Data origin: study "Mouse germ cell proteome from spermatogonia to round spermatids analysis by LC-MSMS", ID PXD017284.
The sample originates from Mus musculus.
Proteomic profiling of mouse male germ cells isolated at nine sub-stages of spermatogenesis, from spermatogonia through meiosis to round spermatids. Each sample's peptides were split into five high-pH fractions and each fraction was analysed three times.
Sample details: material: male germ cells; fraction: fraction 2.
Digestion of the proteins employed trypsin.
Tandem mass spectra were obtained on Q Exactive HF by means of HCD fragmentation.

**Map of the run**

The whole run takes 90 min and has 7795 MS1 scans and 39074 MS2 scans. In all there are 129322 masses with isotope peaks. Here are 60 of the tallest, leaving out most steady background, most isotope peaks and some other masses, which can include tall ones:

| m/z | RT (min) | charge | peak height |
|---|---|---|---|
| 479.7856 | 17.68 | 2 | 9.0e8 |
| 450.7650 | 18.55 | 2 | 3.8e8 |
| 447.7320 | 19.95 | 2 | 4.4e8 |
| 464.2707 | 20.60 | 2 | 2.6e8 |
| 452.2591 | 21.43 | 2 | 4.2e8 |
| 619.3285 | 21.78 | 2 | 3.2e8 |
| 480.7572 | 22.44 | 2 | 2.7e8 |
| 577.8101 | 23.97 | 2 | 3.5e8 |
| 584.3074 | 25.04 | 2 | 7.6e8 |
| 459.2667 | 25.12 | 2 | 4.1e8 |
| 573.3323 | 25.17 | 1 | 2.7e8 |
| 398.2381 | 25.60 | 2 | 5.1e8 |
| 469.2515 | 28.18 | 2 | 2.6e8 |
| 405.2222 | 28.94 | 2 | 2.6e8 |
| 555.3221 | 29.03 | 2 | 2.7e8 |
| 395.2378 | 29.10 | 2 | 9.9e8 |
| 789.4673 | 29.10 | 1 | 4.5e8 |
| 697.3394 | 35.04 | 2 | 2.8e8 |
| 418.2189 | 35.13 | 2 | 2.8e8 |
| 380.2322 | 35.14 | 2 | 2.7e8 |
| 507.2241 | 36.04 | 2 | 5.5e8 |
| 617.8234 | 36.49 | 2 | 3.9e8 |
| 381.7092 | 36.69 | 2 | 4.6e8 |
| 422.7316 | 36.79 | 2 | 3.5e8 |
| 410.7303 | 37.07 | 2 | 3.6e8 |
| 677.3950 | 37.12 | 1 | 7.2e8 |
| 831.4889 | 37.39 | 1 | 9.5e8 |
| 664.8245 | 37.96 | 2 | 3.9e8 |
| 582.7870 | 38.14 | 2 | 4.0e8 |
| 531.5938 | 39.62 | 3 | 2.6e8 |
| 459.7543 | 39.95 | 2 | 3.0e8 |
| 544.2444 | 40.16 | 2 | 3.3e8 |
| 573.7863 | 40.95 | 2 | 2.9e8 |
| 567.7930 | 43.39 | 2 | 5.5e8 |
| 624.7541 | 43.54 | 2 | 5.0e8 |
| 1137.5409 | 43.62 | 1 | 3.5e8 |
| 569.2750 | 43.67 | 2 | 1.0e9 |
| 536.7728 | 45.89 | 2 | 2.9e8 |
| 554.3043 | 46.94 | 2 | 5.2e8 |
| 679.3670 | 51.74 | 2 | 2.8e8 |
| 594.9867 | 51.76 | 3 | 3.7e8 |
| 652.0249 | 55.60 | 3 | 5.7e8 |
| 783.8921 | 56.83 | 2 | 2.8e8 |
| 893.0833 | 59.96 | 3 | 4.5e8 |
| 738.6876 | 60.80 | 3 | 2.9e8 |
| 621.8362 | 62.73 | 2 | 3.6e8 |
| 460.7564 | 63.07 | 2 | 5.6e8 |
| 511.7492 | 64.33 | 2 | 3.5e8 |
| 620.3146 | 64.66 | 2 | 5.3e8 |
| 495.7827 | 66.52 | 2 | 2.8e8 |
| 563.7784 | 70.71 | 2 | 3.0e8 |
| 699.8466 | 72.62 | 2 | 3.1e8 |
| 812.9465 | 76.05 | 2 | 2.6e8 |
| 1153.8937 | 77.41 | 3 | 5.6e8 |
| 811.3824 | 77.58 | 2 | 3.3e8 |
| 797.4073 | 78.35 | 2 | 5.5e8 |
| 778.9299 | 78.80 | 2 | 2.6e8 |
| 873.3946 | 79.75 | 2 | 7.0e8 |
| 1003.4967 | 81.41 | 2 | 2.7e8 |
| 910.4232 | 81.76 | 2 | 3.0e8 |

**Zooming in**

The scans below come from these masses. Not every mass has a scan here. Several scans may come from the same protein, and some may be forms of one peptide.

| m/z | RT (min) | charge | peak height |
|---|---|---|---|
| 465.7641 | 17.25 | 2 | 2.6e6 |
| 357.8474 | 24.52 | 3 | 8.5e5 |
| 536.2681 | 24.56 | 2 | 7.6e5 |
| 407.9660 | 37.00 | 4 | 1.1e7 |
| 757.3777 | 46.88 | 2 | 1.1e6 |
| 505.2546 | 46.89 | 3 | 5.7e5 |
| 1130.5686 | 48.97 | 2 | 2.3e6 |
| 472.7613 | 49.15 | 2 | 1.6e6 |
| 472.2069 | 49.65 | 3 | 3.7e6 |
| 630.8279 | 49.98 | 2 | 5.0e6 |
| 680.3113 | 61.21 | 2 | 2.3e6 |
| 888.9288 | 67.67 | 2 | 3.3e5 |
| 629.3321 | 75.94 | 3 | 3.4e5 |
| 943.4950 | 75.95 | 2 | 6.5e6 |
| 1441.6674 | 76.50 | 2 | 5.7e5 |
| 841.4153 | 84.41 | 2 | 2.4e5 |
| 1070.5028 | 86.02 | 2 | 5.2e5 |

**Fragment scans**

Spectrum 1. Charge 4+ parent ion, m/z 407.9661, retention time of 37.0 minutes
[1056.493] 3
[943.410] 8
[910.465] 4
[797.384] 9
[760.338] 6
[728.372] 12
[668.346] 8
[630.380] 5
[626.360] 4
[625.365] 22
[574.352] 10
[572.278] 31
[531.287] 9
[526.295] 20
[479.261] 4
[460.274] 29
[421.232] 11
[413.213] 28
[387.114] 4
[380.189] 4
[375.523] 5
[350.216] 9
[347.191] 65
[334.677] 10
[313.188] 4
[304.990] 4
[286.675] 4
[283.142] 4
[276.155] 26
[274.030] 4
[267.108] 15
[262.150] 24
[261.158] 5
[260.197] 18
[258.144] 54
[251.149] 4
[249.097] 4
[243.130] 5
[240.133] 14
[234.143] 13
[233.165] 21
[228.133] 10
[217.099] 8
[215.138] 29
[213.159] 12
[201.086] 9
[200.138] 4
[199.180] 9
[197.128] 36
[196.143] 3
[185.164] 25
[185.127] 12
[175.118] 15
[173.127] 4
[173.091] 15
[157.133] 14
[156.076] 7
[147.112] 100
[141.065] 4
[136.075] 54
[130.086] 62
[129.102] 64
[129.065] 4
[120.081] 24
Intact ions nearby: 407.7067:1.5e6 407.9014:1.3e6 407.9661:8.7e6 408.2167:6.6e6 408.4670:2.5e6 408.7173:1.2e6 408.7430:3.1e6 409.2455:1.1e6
Assignments: nothing assigned
Likeliest peptide: no peptide assigned

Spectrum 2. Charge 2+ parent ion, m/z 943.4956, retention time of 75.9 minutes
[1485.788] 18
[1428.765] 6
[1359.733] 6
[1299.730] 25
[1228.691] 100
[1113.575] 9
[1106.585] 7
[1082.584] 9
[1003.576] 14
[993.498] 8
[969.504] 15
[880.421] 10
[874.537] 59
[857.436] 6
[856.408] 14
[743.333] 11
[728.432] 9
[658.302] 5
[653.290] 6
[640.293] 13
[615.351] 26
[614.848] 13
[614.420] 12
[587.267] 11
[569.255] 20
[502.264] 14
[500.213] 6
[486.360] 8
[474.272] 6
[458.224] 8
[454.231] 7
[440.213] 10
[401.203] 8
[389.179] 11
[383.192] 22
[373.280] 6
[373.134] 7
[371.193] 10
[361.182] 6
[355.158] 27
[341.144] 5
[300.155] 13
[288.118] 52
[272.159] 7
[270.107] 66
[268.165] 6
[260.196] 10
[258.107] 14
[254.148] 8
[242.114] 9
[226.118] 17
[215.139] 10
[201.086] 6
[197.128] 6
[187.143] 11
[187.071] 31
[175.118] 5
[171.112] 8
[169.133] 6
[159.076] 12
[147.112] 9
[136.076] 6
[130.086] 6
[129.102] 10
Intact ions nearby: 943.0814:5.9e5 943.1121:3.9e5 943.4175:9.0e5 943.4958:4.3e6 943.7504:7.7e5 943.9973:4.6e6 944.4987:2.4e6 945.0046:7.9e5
Assignments: y1+ at 147.112, y2+ at 260.196, y3+ at 373.280, y4+ at 486.360, y6+ at 614.420, y8+ at 874.537, y9+ at 1003.576, y11+ at 1228.691, y11++ at 614.848, y12+ at 1299.730, y13+ at 1428.765, y14+ at 1485.788, b2+ at 187.071, b3+ at 288.118, b4+ at 401.203, b5+ at 458.224, b6+ at 587.267, b7+ at 658.302, y1-H2O+ at 129.102, y1-NH3+ at 130.086, b3-H2O+ at 270.107, b4-H2O+ at 383.192, b5-H2O+ at 440.213, b6-H2O+ at 569.255, b7-H2O+ at 640.293, a2+ at 159.076, int. LG at 171.112, int. TL-CO at 187.143, int. TL-H2O at 197.128, int. EA at 201.086, int. TL at 215.139, int. PQ at 226.118, int. TLG-H2O at 254.148, int. QE at 258.107, int. TLG at 272.159, int. LGE at 300.155, int. PQE at 355.158, int. LGEA at 371.193, int. PYGA at 389.179, int. PYGAL at 502.264, int. PYGALL at 615.351, immonium Y at 136.076
Likeliest peptide: DATLGEAPQEPYGALLLK, confident

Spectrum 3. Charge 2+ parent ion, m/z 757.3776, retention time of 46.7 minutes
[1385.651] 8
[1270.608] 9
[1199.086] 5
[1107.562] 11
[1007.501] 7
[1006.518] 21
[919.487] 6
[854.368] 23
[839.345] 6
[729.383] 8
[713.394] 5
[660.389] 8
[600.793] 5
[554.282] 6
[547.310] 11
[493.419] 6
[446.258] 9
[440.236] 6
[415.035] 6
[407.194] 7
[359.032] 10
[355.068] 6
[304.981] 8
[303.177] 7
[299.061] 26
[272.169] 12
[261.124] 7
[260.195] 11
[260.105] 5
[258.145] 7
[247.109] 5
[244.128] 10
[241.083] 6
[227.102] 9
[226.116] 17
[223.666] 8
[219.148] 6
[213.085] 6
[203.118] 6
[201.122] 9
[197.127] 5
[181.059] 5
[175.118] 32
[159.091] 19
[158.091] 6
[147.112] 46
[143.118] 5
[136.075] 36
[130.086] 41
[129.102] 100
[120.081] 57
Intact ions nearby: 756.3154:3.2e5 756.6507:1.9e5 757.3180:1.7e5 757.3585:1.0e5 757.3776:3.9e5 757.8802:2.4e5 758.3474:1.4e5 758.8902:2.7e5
Assignments: y1+ at 147.112, y2+ at 260.195, y4+ at 446.258, y5+ at 547.310, y6+ at 660.389, y9+ at 919.487, y10+ at 1006.518, y11+ at 1107.562, y11++ at 554.282, y13+ at 1385.651, b2+ at 244.128, b3+ at 407.194, b8+ at 854.368, y1-H2O+ at 129.102, y1-NH3+ at 130.086, b2-H2O+ at 226.116, b2-NH3+ at 227.102, int. GAM at 260.105, immonium Y at 136.075
Likeliest peptide: KDYTSGAMLTGELK, confident

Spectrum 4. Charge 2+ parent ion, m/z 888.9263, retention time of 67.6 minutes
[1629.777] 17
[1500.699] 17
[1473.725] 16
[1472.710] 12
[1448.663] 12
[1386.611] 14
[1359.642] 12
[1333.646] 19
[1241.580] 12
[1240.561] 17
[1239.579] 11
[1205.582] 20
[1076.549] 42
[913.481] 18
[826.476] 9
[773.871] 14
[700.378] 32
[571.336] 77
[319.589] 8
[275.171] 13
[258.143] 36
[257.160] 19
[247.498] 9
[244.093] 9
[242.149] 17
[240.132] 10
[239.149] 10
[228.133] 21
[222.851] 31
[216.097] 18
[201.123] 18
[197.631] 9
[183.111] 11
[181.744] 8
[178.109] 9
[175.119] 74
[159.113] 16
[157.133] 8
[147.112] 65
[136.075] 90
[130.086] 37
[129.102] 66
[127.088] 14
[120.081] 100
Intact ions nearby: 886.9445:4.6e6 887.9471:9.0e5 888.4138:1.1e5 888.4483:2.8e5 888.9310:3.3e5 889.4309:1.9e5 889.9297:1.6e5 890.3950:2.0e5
Assignments: y1+ at 175.119, y4+ at 571.336, y5+ at 700.378, y7+ at 913.481, y8+ at 1076.549, y9+ at 1205.582, y11+ at 1333.646, y12+ at 1448.663, b2+ at 228.133, int. DGA at 244.093, immonium Y at 136.075
Likeliest peptide: INTDGAEYNVEPLWR, confident

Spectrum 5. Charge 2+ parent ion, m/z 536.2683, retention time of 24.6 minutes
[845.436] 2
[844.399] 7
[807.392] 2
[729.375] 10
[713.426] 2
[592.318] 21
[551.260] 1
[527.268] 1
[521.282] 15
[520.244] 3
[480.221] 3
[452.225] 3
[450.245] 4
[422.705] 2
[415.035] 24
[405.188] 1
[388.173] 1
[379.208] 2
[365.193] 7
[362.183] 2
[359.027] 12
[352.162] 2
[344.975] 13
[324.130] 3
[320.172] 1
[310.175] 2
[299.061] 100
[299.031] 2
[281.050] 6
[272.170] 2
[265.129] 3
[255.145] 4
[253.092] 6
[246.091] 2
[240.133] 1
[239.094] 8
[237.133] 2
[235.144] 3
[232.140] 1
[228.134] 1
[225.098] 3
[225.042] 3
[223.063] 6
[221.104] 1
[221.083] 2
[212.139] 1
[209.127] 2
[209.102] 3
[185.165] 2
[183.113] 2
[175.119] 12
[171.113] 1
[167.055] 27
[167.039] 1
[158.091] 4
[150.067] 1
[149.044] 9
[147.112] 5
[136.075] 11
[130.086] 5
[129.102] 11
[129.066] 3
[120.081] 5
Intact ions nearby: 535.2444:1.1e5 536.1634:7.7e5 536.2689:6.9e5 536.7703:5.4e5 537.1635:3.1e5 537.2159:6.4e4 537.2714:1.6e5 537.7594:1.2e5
Assignments: y1+ at 175.119, y2+ at 232.140, y3+ at 379.208, y4+ at 450.245, y5+ at 521.282, y6+ at 592.318, y7+ at 729.375, y7++ at 365.193, y8+ at 844.399, y8++ at 422.705, b2+ at 129.066, b3+ at 228.134, b5+ at 480.221, b6+ at 551.260, y1-NH3+ at 158.091, y3-NH3+ at 362.183, a5+ at 452.225, p-H2O++ at 527.268, int. DHA at 324.130, int. VDH at 352.162, immonium F at 120.081
Likeliest peptide: GAVDHAAAFGR, confident

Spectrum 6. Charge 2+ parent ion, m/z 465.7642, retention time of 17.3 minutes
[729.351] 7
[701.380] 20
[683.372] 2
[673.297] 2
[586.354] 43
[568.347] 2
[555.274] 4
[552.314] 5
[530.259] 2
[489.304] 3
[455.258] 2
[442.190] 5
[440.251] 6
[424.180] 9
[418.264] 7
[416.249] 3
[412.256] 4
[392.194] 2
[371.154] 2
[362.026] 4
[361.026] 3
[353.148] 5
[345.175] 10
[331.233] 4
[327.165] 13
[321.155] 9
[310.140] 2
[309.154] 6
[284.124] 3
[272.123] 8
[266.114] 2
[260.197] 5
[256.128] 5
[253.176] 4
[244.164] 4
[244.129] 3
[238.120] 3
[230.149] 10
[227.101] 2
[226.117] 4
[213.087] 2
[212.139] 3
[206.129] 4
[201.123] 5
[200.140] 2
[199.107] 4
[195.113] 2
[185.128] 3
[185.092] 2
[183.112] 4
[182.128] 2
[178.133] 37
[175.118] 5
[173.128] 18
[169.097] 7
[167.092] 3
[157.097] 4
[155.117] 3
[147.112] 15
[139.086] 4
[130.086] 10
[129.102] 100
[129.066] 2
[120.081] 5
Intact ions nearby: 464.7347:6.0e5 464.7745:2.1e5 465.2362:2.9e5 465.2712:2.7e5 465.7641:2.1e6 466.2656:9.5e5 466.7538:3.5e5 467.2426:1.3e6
Assignments: y1+ at 147.112, y2+ at 260.197, y3+ at 331.233, y4+ at 418.264, y5+ at 489.304, y6+ at 586.354, y7+ at 701.380, b2+ at 230.149, b3+ at 345.175, y1-H2O+ at 129.102, y1-NH3+ at 130.086, y4-NH3++ at 201.123, y6-H2O+ at 568.347, y7-H2O+ at 683.372, b2-H2O+ at 212.139, b3-H2O+ at 327.165, int. PAS-H2O at 238.120, int. PAS at 256.128, int. DPA at 284.124, int. DPAS at 371.154, int. PASAL at 440.251
Likeliest peptide: TKDPASALK, confident

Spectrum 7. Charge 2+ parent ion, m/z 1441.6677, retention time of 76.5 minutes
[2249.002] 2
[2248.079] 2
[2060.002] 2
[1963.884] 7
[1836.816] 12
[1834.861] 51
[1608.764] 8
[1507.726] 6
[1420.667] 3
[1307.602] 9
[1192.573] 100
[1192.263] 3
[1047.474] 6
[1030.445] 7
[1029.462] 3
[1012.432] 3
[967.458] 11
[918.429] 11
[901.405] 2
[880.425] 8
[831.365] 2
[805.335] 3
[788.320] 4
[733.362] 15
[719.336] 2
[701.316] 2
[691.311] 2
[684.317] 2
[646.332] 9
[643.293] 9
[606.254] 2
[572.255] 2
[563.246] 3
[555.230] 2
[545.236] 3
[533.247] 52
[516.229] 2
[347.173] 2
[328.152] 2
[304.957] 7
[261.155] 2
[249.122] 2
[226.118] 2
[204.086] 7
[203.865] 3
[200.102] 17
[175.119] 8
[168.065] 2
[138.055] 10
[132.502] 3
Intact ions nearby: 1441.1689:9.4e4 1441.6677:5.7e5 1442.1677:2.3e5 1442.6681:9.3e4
Assignments: y1+ at 175.119, y4+ at 533.247, y5+ at 646.332, y6+ at 733.362, y7+ at 880.425, y8+ at 967.458, y10+ at 1192.573, y11+ at 1307.602, y12+ at 1420.667, y13+ at 1507.726, y14+ at 1608.764, y16+ at 1834.861, y17+ at 1963.884, y20+ at 2248.079, b2+ at 200.102, b3+ at 347.173, b5+ at 563.246, b7+ at 691.311, b8+ at 805.335, b9+ at 918.429, b10+ at 1047.474, y4-NH3+ at 516.229, b5-H2O+ at 545.236, b8-NH3+ at 788.320, b9-NH3+ at 901.405, b10-H2O+ at 1029.462, b10-NH3+ at 1030.445, int. PQ at 226.118, int. FT at 249.122, int. PET at 328.152, int. PETSLD at 643.293
Likeliest peptide: AQFTDAGNLEPETSLDPQSFSLPTC[Carbamidomethyl]R isolated at M+1, confident

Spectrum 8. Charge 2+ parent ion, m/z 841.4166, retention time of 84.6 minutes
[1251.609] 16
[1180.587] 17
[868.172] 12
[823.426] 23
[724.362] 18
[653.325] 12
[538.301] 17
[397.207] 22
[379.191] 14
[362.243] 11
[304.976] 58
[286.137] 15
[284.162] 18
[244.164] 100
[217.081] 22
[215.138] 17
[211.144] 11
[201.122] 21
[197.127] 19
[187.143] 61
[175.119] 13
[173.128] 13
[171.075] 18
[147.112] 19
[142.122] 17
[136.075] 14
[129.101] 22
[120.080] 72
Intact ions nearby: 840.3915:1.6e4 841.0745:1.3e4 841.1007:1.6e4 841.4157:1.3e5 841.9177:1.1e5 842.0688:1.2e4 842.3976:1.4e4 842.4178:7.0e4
Assignments: y1+ at 147.112, y2+ at 244.164, y4+ at 538.301, y5+ at 653.325, y6+ at 724.362, y7+ at 823.426, y10+ at 1180.587, y11+ at 1251.609, b2+ at 215.138, y1-H2O+ at 129.101, b2-H2O+ at 197.127, b3-H2O+ at 284.162, a2+ at 187.143, int. SE at 217.081, int. VAN[Deamidated] at 286.137, immonium F at 120.080
Likeliest peptide: ITSEAEDLVAN[Deamidated]FFPK, confident

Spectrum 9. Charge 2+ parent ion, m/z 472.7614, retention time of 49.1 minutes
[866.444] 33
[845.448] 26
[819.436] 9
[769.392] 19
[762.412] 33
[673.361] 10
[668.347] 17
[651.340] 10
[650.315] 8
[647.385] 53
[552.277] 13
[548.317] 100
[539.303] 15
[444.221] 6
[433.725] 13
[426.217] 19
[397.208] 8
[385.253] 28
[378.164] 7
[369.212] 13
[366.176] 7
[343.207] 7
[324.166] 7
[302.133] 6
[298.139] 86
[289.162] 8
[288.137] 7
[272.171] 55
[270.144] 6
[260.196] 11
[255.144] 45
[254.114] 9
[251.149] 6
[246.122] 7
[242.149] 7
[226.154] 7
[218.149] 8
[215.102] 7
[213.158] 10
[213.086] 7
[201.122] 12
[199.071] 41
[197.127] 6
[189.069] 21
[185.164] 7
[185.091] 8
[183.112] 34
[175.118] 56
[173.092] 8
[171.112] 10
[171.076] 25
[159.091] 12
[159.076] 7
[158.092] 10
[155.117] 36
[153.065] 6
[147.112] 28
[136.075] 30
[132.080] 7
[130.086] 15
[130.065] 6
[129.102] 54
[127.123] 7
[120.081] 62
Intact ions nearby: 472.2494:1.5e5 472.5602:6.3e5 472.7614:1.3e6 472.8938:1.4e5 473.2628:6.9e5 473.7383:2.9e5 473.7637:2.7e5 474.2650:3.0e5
Assignments: y1+ at 175.118, y2+ at 272.171, y3+ at 385.253, y4+ at 548.317, b4+ at 397.208, b6+ at 673.361, y1-NH3+ at 158.092, y2-NH3+ at 255.144, a4+ at 369.212, immonium Y at 136.075
Likeliest peptide: LPEGYIPR, fairly confident

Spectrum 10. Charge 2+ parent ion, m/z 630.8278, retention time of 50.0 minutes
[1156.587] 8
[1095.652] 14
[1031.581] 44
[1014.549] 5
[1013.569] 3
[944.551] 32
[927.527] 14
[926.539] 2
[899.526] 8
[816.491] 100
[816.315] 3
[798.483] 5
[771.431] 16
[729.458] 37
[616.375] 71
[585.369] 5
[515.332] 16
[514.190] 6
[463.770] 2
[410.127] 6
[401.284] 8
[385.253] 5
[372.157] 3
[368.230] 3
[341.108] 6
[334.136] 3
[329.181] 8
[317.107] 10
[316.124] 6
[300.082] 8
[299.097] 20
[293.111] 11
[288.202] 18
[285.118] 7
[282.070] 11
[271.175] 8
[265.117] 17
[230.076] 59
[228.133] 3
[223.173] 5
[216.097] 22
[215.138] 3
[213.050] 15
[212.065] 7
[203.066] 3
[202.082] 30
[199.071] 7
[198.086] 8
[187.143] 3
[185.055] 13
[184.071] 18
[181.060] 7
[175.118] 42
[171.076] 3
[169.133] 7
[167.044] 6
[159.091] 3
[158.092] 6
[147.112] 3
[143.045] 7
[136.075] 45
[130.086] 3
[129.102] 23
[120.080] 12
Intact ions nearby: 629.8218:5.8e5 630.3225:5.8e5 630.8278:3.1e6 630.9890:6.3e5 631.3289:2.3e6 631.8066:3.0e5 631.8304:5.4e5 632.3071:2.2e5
Assignments: y1+ at 175.118, y2+ at 288.202, y3+ at 401.284, y4+ at 515.332, y5+ at 616.375, y6+ at 729.458, y7+ at 816.491, y8+ at 944.551, y9+ at 1031.581, b2+ at 230.076, b3+ at 317.107, y1-NH3+ at 158.092, y2-NH3+ at 271.175, y7-H2O+ at 798.483, y8-H2O+ at 926.539, y8-NH3+ at 927.527, y8-H2O++ at 463.770, y9-H2O+ at 1013.569, y9-NH3+ at 1014.549, b2-H2O+ at 212.065, b2-NH3+ at 213.050, b3-H2O+ at 299.097, b3-NH3+ at 300.082, b5-H2O+ at 514.190, a2+ at 202.082, int. DS-H2O at 185.055, int. IT-CO at 187.143, int. SQ-H2O at 198.086, int. DS at 203.066, int. IT at 215.138, int. SQ at 216.097, int. NI at 228.133, int. QSI at 329.181
Likeliest peptide: NDSQSITNIIR, confident
Another precursor seems to contribute: YEIM[Oxidation]DGAPVKGESIPIR [z=3] - b2+ at 293.111, y3+ at 385.253, y5+ at 585.369, y7+ at 771.431, y8+ at 899.526, y10+ at 1095.652

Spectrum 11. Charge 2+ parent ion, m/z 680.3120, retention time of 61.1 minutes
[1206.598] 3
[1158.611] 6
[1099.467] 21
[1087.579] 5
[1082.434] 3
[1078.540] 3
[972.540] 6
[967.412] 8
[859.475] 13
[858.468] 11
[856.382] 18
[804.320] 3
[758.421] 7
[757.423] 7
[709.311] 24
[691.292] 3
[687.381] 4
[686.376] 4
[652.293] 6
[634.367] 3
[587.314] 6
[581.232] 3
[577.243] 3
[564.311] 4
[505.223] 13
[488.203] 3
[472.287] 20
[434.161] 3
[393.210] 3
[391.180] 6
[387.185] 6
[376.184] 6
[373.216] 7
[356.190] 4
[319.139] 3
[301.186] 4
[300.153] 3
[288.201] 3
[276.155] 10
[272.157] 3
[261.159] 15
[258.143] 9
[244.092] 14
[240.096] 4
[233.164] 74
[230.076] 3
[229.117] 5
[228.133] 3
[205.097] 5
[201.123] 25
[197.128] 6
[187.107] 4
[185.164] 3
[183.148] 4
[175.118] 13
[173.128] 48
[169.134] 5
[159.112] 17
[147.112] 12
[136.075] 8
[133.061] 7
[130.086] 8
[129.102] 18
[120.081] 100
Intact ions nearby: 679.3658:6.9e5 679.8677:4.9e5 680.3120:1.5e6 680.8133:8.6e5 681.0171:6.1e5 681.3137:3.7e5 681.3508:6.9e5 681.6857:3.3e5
Assignments: y1+ at 147.112, y2+ at 276.155, y3+ at 391.180, y4+ at 505.223, y5+ at 652.293, y6+ at 709.311, y7+ at 856.382, y9+ at 1099.467, b2+ at 261.159, b3+ at 376.184, y1-H2O+ at 129.102, y1-NH3+ at 130.086, y2-H2O+ at 258.143, y4-NH3+ at 488.203, y6-H2O+ at 691.292, y8-NH3+ at 967.412, y9-NH3+ at 1082.434, a2+ at 233.164, int. ID-CO at 201.123, int. FG at 205.097, int. ID at 229.117, int. ND at 230.076, int. DQ at 244.092, int. GFN at 319.139, immonium F at 120.081
Likeliest peptide: FIDQFGFNDEK, confident

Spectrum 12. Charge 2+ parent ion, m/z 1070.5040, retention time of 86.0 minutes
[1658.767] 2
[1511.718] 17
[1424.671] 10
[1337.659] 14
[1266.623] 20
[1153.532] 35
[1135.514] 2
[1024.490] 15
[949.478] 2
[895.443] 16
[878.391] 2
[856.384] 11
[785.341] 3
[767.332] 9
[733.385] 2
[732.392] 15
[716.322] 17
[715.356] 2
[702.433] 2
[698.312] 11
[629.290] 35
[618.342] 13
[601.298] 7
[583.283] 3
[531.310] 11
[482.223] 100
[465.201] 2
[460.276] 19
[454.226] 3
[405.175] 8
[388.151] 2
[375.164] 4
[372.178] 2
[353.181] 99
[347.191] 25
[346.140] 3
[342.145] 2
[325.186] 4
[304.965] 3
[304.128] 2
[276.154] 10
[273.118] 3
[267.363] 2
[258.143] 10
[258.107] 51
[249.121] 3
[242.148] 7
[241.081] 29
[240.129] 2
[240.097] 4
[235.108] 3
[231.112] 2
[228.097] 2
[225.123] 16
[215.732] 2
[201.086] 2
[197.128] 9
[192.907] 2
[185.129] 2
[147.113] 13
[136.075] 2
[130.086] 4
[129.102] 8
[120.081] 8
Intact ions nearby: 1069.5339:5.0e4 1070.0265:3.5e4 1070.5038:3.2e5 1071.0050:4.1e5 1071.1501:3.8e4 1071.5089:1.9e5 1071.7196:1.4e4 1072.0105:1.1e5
Assignments: y1+ at 147.113, y2+ at 276.154, y3+ at 347.191, y4+ at 460.276, y5+ at 531.310, y6+ at 618.342, y7+ at 732.392, y8+ at 895.443, y9+ at 1024.490, y10+ at 1153.532, y11+ at 1266.623, y12+ at 1337.659, y13+ at 1424.671, y14+ at 1511.718, y15+ at 1658.767, b2+ at 225.123, b3+ at 353.181, b4+ at 482.223, b5+ at 629.290, b6+ at 716.322, y1-H2O+ at 129.102, y1-NH3+ at 130.086, y2-H2O+ at 258.143, y7-NH3+ at 715.356, y10-H2O+ at 1135.514, b4-NH3+ at 465.201, b6-H2O+ at 698.312, b7-H2O+ at 785.341, b8-H2O+ at 856.384, a2+ at 197.128, a3+ at 325.186, a4+ at 454.226, a5+ at 601.298, int. AI at 185.129, int. AE at 201.086, int. FS at 235.108, int. QE-H2O at 240.097, int. LQ at 242.148, int. QE at 258.107, int. NSA at 273.118, int. IEE at 372.178, int. QEF at 405.175, immonium F at 120.081, immonium Y at 136.075
Likeliest peptide: [Gln->pyro-Glu]-QLQEFSSAIEEYNSALAEK, confident

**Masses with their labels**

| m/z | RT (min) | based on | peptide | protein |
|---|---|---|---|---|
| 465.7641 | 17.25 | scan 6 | TKDPASALK | Pus7 |
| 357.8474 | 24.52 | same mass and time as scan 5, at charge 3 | GAVDHAAAFGR | Glod4 |
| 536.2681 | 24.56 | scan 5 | GAVDHAAAFGR | Glod4 |
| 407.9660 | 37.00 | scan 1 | unknown | - |
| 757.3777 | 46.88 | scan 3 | KDYTSGAMLTGELK | Wars1 |
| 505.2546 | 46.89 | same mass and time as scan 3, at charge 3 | KDYTSGAMLTGELK | Wars1 |
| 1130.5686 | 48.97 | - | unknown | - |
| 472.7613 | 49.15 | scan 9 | LPEGYIPR | Mov10l1 |
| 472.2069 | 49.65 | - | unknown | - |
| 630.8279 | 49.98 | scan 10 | NDSQSITNIIR | Mov10l1 |
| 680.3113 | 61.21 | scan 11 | FIDQFGFNDEK | Ppp6r3 |
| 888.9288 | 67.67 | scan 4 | INTDGAEYNVEPLWR | Adam17 |
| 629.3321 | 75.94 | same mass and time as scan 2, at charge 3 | DATLGEAPQEPYGALLLK | Mov10l1 |
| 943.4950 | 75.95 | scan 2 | DATLGEAPQEPYGALLLK | Mov10l1 |
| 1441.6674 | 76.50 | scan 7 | AQFTDAGNLEPETSLDPQSFSLPTC[Carbamidomethyl]R isolated at M+1 | Zw10 |
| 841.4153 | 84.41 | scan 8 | ITSEAEDLVAN[Deamidated]FFPK | Psme3 |
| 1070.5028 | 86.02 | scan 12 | [Gln->pyro-Glu]-QLQEFSSAIEEYNSALAEK | Zw10 |

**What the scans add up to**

- Scans 2, 9 and 10: 3 peptides of RNA helicase Mov10l1 (Mov10l1, Q99MV5). These scans cover residues 160-167, 197-214 and 644-654 of its 1187 residues.
- Scans 7 and 12: 2 peptides of Centromere/kinetochore protein zw10 homolog (Zw10, O54692). These scans cover residues 111-129 and 453-478 of its 779 residues.